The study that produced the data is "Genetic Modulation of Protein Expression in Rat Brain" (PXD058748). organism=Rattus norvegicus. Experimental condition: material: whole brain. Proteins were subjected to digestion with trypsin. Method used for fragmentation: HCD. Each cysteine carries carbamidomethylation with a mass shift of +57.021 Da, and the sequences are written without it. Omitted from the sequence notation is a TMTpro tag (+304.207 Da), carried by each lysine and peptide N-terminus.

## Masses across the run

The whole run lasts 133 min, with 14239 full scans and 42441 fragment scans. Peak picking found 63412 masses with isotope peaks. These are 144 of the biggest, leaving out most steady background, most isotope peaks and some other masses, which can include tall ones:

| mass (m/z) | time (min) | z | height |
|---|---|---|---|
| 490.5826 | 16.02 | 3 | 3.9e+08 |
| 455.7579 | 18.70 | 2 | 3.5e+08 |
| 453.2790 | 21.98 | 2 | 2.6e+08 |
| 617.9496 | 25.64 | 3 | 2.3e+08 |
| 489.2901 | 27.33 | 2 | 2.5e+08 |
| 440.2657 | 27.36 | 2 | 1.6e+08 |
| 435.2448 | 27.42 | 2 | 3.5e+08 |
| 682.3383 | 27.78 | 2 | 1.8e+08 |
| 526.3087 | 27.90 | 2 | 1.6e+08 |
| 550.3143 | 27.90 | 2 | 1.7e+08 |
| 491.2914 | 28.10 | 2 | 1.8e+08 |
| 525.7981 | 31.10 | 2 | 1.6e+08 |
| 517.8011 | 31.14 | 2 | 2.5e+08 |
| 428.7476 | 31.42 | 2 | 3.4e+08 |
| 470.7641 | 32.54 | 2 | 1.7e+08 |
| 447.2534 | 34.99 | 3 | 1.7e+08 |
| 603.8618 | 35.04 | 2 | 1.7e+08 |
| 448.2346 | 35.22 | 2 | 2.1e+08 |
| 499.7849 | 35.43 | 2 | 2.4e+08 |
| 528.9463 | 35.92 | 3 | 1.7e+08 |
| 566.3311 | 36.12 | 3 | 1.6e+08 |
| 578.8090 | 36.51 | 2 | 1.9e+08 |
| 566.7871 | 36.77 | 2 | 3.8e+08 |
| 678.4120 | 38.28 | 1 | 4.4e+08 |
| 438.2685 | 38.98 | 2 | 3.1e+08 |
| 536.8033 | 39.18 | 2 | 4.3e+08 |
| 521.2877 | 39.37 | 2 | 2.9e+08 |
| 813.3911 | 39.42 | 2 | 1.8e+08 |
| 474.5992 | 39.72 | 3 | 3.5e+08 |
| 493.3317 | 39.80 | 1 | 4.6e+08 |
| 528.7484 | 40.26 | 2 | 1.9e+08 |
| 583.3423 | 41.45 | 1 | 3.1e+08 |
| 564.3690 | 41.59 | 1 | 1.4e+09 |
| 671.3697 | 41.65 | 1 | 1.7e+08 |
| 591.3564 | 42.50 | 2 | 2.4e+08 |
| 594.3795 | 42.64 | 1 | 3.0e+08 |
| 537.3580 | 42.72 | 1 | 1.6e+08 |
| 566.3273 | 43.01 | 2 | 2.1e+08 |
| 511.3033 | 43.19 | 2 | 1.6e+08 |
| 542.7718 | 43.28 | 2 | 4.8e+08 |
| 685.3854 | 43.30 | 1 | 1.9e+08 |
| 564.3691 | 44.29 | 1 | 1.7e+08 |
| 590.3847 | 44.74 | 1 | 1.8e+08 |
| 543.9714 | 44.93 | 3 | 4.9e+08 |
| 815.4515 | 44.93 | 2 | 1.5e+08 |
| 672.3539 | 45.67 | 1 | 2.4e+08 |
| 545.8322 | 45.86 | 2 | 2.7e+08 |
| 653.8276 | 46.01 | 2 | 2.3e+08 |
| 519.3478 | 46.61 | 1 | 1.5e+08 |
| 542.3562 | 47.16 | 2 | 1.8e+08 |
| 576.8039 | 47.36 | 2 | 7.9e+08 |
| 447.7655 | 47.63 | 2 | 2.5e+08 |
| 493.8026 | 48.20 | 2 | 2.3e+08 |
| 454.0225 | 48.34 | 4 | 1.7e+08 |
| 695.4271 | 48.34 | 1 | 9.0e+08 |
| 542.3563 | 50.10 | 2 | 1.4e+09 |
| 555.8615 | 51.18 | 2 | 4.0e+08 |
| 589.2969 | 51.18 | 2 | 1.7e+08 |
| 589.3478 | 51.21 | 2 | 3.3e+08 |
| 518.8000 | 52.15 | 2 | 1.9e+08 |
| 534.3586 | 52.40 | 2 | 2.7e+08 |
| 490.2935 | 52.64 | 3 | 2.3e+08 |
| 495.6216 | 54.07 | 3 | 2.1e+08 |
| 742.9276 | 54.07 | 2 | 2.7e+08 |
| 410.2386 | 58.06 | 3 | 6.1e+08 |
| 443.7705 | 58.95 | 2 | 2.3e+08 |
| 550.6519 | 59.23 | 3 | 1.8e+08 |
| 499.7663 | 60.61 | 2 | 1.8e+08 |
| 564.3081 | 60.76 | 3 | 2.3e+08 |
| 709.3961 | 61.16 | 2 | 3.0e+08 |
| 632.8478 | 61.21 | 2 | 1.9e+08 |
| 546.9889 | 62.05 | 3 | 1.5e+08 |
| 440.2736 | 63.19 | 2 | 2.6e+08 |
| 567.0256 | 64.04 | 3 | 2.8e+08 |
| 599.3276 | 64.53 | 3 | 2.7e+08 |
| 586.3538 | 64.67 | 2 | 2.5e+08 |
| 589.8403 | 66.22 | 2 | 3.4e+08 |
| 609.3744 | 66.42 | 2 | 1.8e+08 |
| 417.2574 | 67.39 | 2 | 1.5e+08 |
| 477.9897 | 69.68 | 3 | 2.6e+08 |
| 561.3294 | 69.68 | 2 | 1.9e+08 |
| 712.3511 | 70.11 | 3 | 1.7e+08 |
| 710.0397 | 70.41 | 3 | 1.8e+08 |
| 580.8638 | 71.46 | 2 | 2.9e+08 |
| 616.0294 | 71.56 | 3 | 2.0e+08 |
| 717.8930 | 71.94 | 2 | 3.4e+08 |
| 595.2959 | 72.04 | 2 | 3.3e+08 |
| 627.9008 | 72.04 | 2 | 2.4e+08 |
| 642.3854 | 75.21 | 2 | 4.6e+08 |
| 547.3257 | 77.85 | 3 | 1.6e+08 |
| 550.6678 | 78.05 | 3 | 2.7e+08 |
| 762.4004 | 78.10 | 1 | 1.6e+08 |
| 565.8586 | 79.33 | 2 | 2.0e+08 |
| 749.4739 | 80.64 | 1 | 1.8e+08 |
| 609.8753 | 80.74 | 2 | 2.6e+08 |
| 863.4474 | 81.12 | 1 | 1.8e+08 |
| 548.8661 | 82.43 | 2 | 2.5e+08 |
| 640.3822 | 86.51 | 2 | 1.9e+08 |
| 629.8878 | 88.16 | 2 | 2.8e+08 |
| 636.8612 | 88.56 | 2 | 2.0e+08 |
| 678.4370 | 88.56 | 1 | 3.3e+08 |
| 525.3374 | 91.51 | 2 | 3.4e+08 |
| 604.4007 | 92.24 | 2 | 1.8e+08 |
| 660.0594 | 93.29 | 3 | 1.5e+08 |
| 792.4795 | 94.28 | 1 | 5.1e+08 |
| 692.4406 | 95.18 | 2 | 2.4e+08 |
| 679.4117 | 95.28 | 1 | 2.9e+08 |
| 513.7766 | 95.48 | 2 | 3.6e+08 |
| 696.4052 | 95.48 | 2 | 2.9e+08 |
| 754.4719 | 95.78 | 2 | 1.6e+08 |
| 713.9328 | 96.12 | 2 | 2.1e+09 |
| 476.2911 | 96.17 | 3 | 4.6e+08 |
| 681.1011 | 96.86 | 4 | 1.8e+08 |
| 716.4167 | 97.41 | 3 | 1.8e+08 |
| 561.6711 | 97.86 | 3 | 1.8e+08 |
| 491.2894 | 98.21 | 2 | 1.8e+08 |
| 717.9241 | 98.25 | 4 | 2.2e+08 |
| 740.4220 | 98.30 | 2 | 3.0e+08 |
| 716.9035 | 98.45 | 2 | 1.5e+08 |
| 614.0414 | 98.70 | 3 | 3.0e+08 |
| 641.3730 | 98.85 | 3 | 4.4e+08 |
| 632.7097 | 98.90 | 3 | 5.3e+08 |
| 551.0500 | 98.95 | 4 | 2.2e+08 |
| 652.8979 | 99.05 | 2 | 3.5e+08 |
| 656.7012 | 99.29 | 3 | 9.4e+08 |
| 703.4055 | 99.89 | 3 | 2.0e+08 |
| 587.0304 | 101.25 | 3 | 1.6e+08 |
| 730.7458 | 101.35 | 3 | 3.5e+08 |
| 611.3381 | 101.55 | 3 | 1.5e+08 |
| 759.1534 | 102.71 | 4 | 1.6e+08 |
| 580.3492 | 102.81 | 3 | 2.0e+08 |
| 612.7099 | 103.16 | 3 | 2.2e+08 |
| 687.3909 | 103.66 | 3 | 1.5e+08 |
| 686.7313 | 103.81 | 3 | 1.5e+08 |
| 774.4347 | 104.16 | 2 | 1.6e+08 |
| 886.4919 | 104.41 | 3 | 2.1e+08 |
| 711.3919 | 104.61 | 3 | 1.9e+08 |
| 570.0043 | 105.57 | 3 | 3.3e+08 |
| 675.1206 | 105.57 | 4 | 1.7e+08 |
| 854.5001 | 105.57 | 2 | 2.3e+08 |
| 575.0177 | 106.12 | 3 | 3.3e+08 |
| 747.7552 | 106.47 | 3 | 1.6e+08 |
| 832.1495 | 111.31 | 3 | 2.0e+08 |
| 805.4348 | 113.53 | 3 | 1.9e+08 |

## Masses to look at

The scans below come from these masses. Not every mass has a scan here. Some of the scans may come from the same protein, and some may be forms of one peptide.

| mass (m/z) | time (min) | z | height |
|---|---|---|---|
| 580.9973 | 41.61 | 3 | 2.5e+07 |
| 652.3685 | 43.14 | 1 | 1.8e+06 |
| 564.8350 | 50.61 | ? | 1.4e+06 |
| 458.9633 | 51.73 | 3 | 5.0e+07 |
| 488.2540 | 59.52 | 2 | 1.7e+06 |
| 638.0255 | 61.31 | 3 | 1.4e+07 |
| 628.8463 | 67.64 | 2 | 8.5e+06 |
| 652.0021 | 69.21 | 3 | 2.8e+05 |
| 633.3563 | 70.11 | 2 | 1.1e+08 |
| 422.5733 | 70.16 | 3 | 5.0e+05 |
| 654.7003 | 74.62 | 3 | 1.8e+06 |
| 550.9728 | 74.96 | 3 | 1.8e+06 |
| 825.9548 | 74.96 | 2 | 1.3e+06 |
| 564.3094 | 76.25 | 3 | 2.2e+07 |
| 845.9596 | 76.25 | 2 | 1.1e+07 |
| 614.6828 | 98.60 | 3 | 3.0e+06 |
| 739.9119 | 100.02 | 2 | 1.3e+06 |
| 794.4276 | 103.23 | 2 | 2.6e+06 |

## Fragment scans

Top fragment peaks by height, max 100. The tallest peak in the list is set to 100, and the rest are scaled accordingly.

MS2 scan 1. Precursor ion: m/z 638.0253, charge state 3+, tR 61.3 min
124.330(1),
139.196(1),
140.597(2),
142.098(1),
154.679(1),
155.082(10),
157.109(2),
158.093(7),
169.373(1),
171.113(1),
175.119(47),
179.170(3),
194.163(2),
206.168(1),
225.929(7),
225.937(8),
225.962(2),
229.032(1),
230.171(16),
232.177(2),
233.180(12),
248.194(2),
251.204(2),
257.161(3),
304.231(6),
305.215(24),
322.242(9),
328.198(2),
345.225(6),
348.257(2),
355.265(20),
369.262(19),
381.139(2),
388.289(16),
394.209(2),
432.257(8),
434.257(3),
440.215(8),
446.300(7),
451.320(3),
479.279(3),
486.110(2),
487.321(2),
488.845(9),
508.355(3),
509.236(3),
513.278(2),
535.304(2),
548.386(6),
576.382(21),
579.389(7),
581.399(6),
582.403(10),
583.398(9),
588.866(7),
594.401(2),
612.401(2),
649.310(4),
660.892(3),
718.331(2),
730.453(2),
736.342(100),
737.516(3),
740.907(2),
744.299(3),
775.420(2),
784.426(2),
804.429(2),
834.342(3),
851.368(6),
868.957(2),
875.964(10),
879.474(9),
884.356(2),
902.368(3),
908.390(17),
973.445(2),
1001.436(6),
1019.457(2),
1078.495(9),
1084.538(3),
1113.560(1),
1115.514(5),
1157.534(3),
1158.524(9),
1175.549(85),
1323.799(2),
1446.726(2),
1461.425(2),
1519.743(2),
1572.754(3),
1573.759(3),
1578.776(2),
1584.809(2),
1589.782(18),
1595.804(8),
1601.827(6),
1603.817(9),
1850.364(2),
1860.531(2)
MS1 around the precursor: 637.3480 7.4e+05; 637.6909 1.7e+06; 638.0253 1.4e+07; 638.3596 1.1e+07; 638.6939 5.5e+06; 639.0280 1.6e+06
Putative IDs:
1) KPGIGDSGCSAVR 99%
Protein: Immunity-related GTPase Q (Irgq, A0ABK0M2S5)
Matched peaks:
  736.342 y7
  1175.549 y12
  175.119 y1
  305.215 cleaved tag
  369.262 b1^2
  908.390 y9
  155.082 int PG
  1158.524 y12-NH3
  1078.495 y11
  432.257 y4
  440.215 int PGIGD
  588.866 b6^2
  446.300 b3^2
  158.093 y1-NH3
  345.225 y3
  851.368 y8
  649.310 y6
  257.161 y2-NH3
  1157.534 y12-H2O
  660.892 b8^2
  737.516 b1
  834.342 y8-NH3
  718.331 y7-H2O
  740.907 b9^2
  328.198 y3-NH3
  157.109 y1-H2O
  775.420 b10-H2O^2
  784.426 b10^2
  171.113 int GI

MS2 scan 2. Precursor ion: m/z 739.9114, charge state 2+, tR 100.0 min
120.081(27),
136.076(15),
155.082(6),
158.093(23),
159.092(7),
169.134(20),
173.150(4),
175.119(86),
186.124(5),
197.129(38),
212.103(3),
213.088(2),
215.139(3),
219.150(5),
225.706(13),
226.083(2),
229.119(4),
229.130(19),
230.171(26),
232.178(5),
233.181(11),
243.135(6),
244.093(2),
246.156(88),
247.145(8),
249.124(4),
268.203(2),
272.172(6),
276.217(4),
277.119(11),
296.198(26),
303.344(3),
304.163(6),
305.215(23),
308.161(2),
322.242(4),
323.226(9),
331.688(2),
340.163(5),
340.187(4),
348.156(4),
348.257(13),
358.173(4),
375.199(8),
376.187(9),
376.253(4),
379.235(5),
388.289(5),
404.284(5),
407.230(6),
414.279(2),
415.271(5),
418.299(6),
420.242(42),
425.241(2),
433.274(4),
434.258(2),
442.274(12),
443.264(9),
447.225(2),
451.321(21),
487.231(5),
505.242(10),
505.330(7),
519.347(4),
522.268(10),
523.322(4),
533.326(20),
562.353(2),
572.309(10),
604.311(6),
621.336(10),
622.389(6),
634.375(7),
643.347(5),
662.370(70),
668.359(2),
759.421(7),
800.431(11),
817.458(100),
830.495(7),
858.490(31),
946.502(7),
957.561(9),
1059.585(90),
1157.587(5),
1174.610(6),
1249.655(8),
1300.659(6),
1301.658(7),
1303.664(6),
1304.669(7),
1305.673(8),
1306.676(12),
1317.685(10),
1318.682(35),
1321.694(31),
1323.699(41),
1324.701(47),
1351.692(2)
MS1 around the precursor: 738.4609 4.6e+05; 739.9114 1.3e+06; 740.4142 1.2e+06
Putative IDs:
1) DLEPVVFEAR 99%
Protein: Phospholipase A2 (Pla2g4e, A0A8I6AKA4)
Matched peaks:
  817.458 y7
  1059.585 y9
  246.156 y2
  175.119 y1
  662.370 b3
  420.242 b1
  197.129 int PV
  858.490 b5
  120.081 imm(F)
  296.198 int PVV
  158.093 y1-NH3
  305.215 cleaved tag
  533.326 b2
  169.134 int PV-CO
  229.130 y2-NH3
  277.119 int FE
  800.431 y7-NH3
  505.242 y4-NH3
  572.309 int PVVFE
  621.336 y5
  522.268 y4
  957.561 b6
  376.187 int VFE
  443.264 int PVVF
  247.145 int VF
  375.199 y3
  759.421 b4
  634.375 a3
  830.495 a5
  505.330 a2
  946.502 y8
  243.135 int LE
  604.311 y5-NH3
  219.150 int VF-CO
  643.347 int PVVFEA
  348.156 int FEA
  249.124 int FE-CO
  340.187 int LEP
  358.173 y3-NH3
  215.139 int LE-CO
  447.225 int VFEA
  425.241 int EPVV

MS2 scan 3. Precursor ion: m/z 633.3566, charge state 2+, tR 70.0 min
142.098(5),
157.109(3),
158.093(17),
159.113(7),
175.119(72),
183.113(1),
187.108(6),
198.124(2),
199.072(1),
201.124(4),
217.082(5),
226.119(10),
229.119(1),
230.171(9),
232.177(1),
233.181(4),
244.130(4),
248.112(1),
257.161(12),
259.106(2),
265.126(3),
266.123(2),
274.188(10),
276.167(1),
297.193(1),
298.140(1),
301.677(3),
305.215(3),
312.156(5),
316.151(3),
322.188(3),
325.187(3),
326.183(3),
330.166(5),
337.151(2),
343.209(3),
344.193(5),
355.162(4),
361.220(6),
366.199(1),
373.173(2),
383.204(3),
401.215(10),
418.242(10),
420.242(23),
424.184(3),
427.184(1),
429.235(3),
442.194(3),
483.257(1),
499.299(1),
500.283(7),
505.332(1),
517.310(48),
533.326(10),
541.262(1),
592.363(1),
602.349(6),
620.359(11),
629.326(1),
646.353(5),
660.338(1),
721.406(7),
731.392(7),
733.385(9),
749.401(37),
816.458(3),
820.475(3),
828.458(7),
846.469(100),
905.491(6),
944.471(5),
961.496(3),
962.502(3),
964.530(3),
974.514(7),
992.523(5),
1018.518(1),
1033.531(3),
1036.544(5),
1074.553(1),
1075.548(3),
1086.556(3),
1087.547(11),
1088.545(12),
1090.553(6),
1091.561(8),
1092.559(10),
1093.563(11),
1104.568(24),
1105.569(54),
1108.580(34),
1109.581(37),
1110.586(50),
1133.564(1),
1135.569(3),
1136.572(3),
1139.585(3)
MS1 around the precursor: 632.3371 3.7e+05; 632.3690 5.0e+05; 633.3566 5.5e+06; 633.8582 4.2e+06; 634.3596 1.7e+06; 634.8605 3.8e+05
Putative IDs:
1) DLSEVGSVR 99%
Protein: Plectin (Plec, P30427)
Matched peaks:
  846.469 y8
  175.119 y1
  517.310 y5
  749.401 b4
  420.242 b1
  158.093 y1-NH3
  257.161 y2-NH3
  620.359 b3
  401.215 y4-NH3
  274.188 y2
  418.242 y4
  226.119 int VGS-H2O
  533.326 b2
  733.385 y7
  159.113 int SV-CO
  974.514 b7-H2O
  731.392 b4-H2O
  828.458 y8-H2O
  721.406 a4
  500.283 y5-NH3
  905.491 b6
  602.349 b3-H2O
  187.108 int SV
  361.220 y3
  344.193 y3-NH3
  312.156 int LSE-H2O
  992.523 b7
  646.353 y6
  330.166 int LSE
  217.082 int SE
  244.130 int VGS
  201.124 int LS
  305.215 cleaved tag
  343.209 y3-H2O
  964.530 a7
  429.235 int LSEV
  316.151 int SEV
  157.109 y1-H2O
  373.173 int SEVG
  298.140 int SEV-H2O
  183.113 int LS-H2O
  199.072 int SE-H2O
  499.299 y5-H2O
  505.332 a2
  629.326 y6-NH3
  229.119 int EV
  592.363 a3

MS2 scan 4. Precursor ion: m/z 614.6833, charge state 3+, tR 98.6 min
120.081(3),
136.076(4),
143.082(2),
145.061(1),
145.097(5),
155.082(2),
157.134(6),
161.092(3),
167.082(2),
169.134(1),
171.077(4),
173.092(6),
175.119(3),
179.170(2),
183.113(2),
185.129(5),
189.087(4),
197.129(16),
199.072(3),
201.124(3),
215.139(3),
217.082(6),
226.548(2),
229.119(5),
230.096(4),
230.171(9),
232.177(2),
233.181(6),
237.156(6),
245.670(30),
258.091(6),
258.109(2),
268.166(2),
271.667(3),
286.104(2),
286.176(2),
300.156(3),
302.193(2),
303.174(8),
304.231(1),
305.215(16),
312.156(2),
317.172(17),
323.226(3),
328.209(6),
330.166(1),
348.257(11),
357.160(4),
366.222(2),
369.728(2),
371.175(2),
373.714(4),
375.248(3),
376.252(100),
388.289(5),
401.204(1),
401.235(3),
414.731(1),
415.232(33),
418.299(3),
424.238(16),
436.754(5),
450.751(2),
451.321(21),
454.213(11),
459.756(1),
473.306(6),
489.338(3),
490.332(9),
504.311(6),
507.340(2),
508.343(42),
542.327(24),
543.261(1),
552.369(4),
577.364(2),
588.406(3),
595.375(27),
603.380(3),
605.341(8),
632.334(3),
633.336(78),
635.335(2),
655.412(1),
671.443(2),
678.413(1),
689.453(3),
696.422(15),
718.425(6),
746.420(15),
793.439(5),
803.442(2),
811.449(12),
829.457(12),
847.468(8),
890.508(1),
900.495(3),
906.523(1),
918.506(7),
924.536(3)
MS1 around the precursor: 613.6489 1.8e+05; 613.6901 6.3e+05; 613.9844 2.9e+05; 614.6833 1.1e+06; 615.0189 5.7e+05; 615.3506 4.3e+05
Putative IDs:
1) APCLTALDTSGK 99%
Protein: Disco-interacting protein 2 homolog A (Dip2a, F1LZ43)
Matched peaks:
  376.252 b1
  633.336 b3
  508.343 y2
  595.375 y3
  451.321 y1
  197.129 int LT-H2O
  305.215 cleaved tag
  696.422 y4
  746.420 b4
  811.449 y5
  829.457 b5-H2O
  348.257 a1
  490.332 y2-H2O
  847.468 b5
  605.341 a3
  918.506 b6
  258.091 int PC
  157.134 int AL-CO
  217.082 int DT
  718.425 a4
  473.306 b2
  173.092 int TA
  793.439 y5-H2O
  229.119 int LD
  145.097 int TA-CO
  185.129 int AL
  171.077 int TS-H2O
  189.087 int TS
  230.096 int PC-CO
  201.124 int LD-CO
  924.536 y6
  215.139 int LT
  199.072 int DT-H2O
  161.092 int TS-CO
  300.156 int ALD
  900.495 b6-H2O
  371.175 int PCL
  155.082 int TA-H2O
  577.364 y3-H2O
  312.156 int LDT-H2O
  268.166 int LTA-H2O
  286.176 int LTA
  906.523 y6-H2O
  890.508 a6
  401.204 int TALD
  543.261 int PCLTA
  678.413 y4-H2O
  330.166 int LDT
  145.061 int SG

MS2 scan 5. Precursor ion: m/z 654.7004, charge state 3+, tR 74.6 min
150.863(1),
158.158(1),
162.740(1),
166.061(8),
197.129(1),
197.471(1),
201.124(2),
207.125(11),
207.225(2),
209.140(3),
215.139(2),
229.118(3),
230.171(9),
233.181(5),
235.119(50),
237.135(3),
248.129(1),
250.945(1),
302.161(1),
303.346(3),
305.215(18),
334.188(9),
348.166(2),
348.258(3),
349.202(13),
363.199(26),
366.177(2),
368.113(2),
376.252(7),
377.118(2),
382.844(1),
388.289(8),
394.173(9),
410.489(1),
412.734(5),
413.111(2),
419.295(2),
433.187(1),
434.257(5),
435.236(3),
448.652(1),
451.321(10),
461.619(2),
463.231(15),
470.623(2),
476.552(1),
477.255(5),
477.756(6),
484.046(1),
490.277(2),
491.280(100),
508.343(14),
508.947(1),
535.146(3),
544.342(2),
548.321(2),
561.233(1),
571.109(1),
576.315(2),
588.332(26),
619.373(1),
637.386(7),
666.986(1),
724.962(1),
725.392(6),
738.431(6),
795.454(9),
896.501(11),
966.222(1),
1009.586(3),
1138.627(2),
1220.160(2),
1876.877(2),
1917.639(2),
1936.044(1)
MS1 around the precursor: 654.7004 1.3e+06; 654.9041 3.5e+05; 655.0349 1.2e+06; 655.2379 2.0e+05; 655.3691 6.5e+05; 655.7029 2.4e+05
Putative IDs:
1) ADPHVEITGTEGK 99%
Protein: Deoxynucleoside triphosphate triphosphohydrolase SAMHD1 (Samhd1, D3Z898)
Matched peaks:
  491.280 b2
  235.119 int PH
  363.199 b4^2
  588.332 b3
  305.215 cleaved tag
  463.231 int PHVE
  508.343 y2
  896.501 y6
  207.125 int PH-CO
  451.321 y1
  334.188 int PHV
  795.454 y5
  376.252 b1
  637.386 y3
  477.756 b6^2 13C
  725.392 b4
  738.431 y4
  477.255 b6^2
  412.734 b5^2
  229.118 int VE
  237.135 int HV
  209.140 int HV-CO
  348.258 a1
  1009.586 y7
  576.315 int PHVEI
  1138.627 y8
  201.124 int VE-CO
  366.177 int HVE
  348.166 int HVE-H2O
  215.139 int IT
  619.373 y3-H2O
  197.129 int IT-H2O

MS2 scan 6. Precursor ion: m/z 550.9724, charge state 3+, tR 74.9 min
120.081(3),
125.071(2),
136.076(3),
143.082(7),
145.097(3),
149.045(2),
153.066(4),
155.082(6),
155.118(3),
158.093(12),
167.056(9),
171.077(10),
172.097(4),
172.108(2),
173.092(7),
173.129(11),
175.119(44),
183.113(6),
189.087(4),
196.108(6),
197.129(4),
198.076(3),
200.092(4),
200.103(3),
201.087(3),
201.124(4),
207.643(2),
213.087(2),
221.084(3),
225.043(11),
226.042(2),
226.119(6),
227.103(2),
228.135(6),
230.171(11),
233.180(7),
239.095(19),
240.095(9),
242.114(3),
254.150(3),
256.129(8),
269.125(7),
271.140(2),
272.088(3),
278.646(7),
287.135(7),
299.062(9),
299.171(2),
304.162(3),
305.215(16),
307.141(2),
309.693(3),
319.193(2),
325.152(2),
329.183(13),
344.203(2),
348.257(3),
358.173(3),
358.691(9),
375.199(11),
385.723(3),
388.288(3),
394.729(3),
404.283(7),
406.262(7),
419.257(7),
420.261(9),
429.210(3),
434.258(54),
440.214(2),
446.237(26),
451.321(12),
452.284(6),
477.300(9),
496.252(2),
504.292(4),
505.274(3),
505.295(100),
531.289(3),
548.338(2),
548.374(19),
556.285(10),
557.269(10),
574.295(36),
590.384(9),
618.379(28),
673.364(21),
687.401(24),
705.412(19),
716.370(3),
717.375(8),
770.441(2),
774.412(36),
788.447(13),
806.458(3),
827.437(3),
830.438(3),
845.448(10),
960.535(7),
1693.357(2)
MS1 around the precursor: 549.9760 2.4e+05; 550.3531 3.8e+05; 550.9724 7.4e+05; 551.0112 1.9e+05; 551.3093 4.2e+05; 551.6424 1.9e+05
Putative IDs:
1) EALSTATVQAAER 99%
Protein: Vacuolar protein sorting 13 homolog C (Vps13c, A0A8I5ZMR7)
Matched peaks:
  505.295 b2
  434.258 b1
  175.119 y1
  574.295 y5
  774.412 y7
  618.379 b3
  446.237 y4
  687.401 b4-H2O
  673.364 y6
  705.412 b4
  305.215 cleaved tag
  329.183 int TVQ
  788.447 b5-H2O
  158.093 y1-NH3
  375.199 y3
  173.129 int LS-CO
  557.269 y5-NH3
  171.077 int ST-H2O
  556.285 y5-H2O
  845.448 y8
  590.384 a3
  477.300 a2
  278.646 y5-H2O^2
  287.135 y2-NH3
  143.082 int AA
  406.262 a1
  960.535 b7-H2O
  173.092 int TA
  228.135 int VQ
  155.082 int TA-H2O
  183.113 int LS-H2O
  201.124 int LS
  189.087 int ST
  827.437 y8-H2O
  145.097 int TA-CO
  429.210 y4-NH3
  304.162 y2
  806.458 b5
  201.087 int AE
  200.103 int QA
  358.173 y3-NH3
  172.108 int QA-CO
  271.140 int QAA
  299.171 int VQA

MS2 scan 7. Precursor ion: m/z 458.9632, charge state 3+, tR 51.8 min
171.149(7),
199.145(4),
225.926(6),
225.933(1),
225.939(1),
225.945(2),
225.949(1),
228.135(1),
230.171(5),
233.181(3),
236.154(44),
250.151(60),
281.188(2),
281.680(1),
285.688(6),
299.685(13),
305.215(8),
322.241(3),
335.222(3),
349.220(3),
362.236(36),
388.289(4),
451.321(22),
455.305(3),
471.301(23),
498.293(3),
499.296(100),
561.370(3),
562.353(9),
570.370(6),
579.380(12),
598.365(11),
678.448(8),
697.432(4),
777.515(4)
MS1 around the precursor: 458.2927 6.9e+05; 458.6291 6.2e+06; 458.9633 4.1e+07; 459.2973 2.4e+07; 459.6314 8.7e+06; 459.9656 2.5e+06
Putative IDs: no reliable match

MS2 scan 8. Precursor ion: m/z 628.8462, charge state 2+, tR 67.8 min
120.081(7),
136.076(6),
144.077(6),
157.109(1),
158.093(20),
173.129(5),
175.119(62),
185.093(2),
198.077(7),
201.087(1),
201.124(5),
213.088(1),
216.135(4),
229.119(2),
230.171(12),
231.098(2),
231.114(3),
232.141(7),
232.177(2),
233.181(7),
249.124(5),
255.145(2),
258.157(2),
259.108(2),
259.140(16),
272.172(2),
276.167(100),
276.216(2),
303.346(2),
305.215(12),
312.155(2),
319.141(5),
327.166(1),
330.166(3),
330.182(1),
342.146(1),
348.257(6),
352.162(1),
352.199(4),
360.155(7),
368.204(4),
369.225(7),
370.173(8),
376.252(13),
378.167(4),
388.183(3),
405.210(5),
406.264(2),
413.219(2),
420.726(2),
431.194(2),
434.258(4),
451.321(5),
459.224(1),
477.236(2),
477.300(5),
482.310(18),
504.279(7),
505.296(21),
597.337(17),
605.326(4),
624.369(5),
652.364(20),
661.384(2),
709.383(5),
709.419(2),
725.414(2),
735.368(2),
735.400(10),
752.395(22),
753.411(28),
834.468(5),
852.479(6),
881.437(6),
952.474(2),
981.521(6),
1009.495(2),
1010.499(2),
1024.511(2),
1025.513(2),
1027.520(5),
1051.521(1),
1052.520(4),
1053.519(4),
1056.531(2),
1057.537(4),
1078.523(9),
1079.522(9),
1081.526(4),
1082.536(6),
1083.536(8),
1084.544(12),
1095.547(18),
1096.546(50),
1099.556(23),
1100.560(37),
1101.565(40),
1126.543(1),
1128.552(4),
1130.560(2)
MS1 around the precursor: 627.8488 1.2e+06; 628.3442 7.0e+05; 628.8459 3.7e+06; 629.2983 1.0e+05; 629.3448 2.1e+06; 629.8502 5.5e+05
Putative IDs:
1) AEFTVETR 99%
Protein: Filamin A (Flna, A0A8I5ZV49)
Matched peaks:
  276.167 y2
  175.119 y1
  753.411 b4
  752.395 y6
  505.296 b2
  652.364 b3
  158.093 y1-NH3
  259.140 y2-NH3
  376.252 b1
  305.215 cleaved tag
  735.400 b4-H2O
  360.155 int EFT-H2O
  504.279 y4
  120.081 imm(F)
  348.257 a1
  881.437 y7
  981.521 b6
  852.479 b5
  405.210 y3
  477.300 a2
  624.369 a3
  201.124 int TV
  834.468 b5-H2O
  249.124 int FT
  173.129 int TV-CO
  605.326 y5
  378.167 int EFT
  231.114 int FT-H2O
  388.183 y3-NH3
  330.166 int TVE
  231.098 int ET
  258.157 y2-H2O
  229.119 int VE
  312.155 int TVE-H2O
  477.236 int EFTV
  735.368 y6-NH3
  725.414 a4
  157.109 y1-H2O
  213.088 int ET-H2O

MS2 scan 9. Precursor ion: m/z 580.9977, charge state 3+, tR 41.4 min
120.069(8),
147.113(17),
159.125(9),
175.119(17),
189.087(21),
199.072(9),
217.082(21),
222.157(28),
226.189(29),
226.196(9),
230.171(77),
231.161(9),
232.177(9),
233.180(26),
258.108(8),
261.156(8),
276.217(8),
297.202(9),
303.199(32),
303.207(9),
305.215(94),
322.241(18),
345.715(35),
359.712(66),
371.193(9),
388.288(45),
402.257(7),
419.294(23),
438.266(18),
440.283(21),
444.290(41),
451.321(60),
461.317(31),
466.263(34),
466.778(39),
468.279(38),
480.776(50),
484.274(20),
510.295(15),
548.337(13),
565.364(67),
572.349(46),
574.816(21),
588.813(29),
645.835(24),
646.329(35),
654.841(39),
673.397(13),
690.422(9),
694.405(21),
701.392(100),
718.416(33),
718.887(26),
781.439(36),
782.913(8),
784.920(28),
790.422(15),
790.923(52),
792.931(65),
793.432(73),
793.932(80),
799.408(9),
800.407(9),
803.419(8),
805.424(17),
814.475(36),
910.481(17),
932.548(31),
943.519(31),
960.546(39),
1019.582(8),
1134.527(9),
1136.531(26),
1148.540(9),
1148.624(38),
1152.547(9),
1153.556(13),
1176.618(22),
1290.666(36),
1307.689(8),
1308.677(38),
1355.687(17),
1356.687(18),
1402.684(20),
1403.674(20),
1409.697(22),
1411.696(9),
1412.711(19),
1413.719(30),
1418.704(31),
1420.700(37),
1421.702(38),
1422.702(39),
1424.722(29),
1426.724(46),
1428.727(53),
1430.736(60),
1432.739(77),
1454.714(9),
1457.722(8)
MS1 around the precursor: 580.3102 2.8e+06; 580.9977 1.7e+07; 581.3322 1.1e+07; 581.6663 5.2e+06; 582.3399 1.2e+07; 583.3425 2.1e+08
Putative IDs:
1) RQELESENK 99%
Protein: Unconventional myosin-Va (Myo5a, Q9QYF3) (or a close relative)
Matched peaks:
  701.392 b3-NH3
  305.215 cleaved tag
  565.364 y2
  359.712 b3^2
  451.321 y1
  480.776 b5^2
  572.349 b2-NH3
  960.546 b5
  1148.624 a7
  814.475 b4-NH3
  781.439 y4
  1290.666 b8
  718.416 b3
  461.317 b1
  943.519 b5-NH3
  932.548 a5
  588.813 b7^2
  645.835 b8^2
  1176.618 b7
  694.405 y3
  910.481 y5
  548.337 y2-NH3
  371.193 int QEL
  690.422 a3
  231.161 b1^2

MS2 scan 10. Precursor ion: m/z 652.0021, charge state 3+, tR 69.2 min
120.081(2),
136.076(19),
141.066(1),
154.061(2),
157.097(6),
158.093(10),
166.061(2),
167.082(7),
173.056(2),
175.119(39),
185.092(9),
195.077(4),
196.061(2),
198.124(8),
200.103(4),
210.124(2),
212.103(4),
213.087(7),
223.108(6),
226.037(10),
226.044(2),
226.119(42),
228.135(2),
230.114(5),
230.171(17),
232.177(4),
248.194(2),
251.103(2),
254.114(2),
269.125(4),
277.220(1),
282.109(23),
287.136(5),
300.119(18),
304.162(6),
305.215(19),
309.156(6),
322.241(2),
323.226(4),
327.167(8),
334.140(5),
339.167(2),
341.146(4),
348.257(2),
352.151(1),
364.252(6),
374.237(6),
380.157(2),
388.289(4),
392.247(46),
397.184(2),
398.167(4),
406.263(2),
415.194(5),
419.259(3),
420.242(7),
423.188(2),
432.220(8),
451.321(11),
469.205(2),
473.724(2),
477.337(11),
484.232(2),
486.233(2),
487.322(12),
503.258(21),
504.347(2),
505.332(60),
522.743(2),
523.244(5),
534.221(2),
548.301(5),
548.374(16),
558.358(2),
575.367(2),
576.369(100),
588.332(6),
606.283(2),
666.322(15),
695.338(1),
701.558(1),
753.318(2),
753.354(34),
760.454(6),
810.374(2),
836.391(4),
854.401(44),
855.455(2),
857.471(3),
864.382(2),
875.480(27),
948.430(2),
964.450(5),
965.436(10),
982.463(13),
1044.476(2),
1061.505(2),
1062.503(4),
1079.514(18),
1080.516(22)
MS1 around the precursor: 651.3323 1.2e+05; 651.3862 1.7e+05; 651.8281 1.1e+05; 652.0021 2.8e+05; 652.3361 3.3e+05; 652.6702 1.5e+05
Putative IDs:
1) SLAPSDPQTSYAQER 99%
Protein: Paternally-expressed gene 3 protein (Peg3, A0A8I5Y6D0)
Matched peaks:
  576.369 b3
  505.332 b2
  392.247 b1
  854.401 y7
  226.119 int PQ
  175.119 y1
  753.354 y6
  875.480 b6
  282.109 int PSD-H2O
  1080.516 y9 13C
  503.258 y4
  136.076 imm(Y)
  305.215 cleaved tag
  300.119 int PSD
  1079.514 y9
  548.374 a3
  666.322 y5
  982.463 y8
  487.322 b2-H2O
  477.337 a2
  158.093 y1-NH3
  965.436 y8-NH3
  185.092 int PS
  198.124 int PQ-CO
  432.220 y3
  327.167 int PQT
  167.082 int PS-H2O
  213.087 int DP
  157.097 int PS-CO
  760.454 b5
  309.156 int PQT-H2O
  304.162 y2
  364.252 a1
  223.108 int SY-CO
  415.194 y3-NH3
  334.140 int TSY-H2O
  230.114 int QT
  964.450 y8-H2O
  287.136 y2-NH3
  836.391 y7-H2O
  212.103 int QT-H2O
  341.146 int DPQ
  200.103 int AQ
  857.471 b6-H2O
  558.358 b3-H2O
  1061.505 y9-H2O
  251.103 int SY
  486.233 y4-NH3
  423.188 int TSYA
  352.151 int TSY

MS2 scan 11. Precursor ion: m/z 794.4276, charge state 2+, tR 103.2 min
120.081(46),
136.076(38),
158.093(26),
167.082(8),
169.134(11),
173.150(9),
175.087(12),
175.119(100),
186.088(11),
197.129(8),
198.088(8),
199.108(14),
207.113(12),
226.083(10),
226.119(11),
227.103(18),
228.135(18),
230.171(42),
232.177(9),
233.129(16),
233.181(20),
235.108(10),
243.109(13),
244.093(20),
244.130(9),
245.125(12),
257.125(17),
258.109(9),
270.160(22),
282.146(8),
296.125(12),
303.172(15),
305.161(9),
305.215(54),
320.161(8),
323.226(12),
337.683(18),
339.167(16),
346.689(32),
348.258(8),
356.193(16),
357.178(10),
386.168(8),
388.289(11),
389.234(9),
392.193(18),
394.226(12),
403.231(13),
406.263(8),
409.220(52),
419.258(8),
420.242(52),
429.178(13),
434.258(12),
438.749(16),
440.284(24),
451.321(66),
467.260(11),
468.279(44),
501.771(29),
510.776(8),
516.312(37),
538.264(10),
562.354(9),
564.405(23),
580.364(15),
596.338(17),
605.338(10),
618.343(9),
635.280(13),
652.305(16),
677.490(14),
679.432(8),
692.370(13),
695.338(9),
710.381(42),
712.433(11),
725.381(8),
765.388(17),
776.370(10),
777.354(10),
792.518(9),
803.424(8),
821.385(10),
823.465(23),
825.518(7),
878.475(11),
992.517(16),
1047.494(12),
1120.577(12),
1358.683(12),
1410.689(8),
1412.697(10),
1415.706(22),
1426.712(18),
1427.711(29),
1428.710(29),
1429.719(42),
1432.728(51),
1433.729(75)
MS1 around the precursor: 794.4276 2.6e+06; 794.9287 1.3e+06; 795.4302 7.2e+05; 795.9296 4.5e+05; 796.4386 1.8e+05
Putative IDs:
1) YQNLLNEFSR 99%
Protein: Unconventional myosin-Va (Myo5a, Q9QYF3)
Matched peaks:
  175.119 y1
  305.215 cleaved tag
  409.220 y3
  120.081 imm(F)
  468.279 b1
  710.381 b3
  136.076 imm(Y)
  158.093 y1-NH3
  440.284 a1
  823.465 b4
  392.193 y3-NH3
  765.388 y6
  596.338 b2
  992.517 y8
  356.193 int QNL
  652.305 y5
  339.167 int LNE-H2O
  635.280 y5-NH3
  692.370 b3-H2O
  245.125 y2-NH3
  1120.577 y9
  878.475 y7
  357.178 int LNE
  538.264 y4

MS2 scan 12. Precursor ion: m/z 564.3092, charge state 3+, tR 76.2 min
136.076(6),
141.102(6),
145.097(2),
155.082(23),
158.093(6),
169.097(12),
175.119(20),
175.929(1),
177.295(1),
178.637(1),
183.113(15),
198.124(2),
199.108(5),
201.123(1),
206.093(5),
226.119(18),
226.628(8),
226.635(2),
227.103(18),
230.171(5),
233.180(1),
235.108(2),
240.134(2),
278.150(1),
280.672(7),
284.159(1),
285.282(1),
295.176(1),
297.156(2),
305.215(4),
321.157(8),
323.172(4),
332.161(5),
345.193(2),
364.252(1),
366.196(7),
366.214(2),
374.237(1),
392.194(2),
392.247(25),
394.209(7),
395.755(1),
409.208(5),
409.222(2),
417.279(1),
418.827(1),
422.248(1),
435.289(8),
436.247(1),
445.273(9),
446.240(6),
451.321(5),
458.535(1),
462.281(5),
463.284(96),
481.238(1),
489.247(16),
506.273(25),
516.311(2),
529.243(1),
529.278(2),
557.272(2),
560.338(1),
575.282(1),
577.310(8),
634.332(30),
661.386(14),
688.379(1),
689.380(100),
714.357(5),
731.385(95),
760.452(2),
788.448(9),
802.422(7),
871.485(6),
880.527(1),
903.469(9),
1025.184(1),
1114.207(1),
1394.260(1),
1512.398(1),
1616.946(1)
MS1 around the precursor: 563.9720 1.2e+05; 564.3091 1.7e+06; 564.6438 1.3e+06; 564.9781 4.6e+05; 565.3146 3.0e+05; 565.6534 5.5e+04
Putative IDs:
1) SAPEVTAPGAPAYR 99%
Protein: a variant or close relative of Unconventional myosin-Va (Myo5a, Q9QYF3)
Matched peaks:
  689.380 b4
  463.284 b2
  731.385 y7
  634.332 y6
  392.247 b1
  506.273 y4
  155.082 int PG
  175.119 y1
  227.103 int PE
  226.119 int APG
  489.247 y4-NH3
  183.113 int VT-H2O
  661.386 a4
  169.097 int AP
  788.448 b5
  903.469 y9
  445.273 b2-H2O
  321.157 y2-NH3
  435.289 a2
  577.310 y5
  394.209 int PGAPA
  802.422 y8
  366.196 y7^2
  871.485 b6-H2O
  136.076 imm(Y)
  141.102 int AP-CO
  158.093 y1-NH3
  199.108 int PE-CO
  332.161 int PAY
  714.357 y7-NH3
  323.172 int PGAP
  305.215 cleaved tag
  760.452 a5
  557.272 int PGAPAY
  235.108 int AY
  297.156 int APGA
  392.194 y3-NH3
  409.222 y3
  240.134 int APA
  201.123 int VT
  560.338 b3
  364.252 a1

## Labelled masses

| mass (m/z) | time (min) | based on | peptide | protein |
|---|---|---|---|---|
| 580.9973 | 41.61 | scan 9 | RQELESENK | Myo5a (or a close relative) |
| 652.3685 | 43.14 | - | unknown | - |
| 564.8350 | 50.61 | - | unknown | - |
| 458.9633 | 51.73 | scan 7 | unknown | - |
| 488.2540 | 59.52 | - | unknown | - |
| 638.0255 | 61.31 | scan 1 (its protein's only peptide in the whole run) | KPGIGDSGCSAVR | Irgq (rests on one peptide) |
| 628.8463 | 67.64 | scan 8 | AEFTVETR | Flna |
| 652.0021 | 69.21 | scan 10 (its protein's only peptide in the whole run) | SLAPSDPQTSYAQER | Peg3 (rests on one peptide) |
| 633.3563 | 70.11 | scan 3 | DLSEVGSVR | Plec |
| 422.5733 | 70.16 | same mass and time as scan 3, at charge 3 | DLSEVGSVR | Plec |
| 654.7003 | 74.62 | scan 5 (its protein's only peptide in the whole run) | ADPHVEITGTEGK | Samhd1 (rests on one peptide) |
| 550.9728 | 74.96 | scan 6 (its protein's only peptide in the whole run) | EALSTATVQAAER | Vps13c (rests on one peptide) |
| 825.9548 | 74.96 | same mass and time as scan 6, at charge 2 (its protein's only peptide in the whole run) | EALSTATVQAAER | Vps13c (rests on one peptide) |
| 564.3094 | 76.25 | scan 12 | SAPEVTAPGAPAYR | a variant or close relative of Myo5a |
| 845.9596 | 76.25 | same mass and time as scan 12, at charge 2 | SAPEVTAPGAPAYR | a variant or close relative of Myo5a |
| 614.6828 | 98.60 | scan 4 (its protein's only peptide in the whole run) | APCLTALDTSGK | Dip2a (rests on one peptide) |
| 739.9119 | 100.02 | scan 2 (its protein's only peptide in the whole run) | DLEPVVFEAR | Pla2g4e (rests on one peptide) |
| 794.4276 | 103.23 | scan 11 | YQNLLNEFSR | Myo5a |

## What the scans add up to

- Scans 9, 11 and 12: 3 peptides of Unconventional myosin-Va (Myo5a, Q9QYF3) or of its close relatives.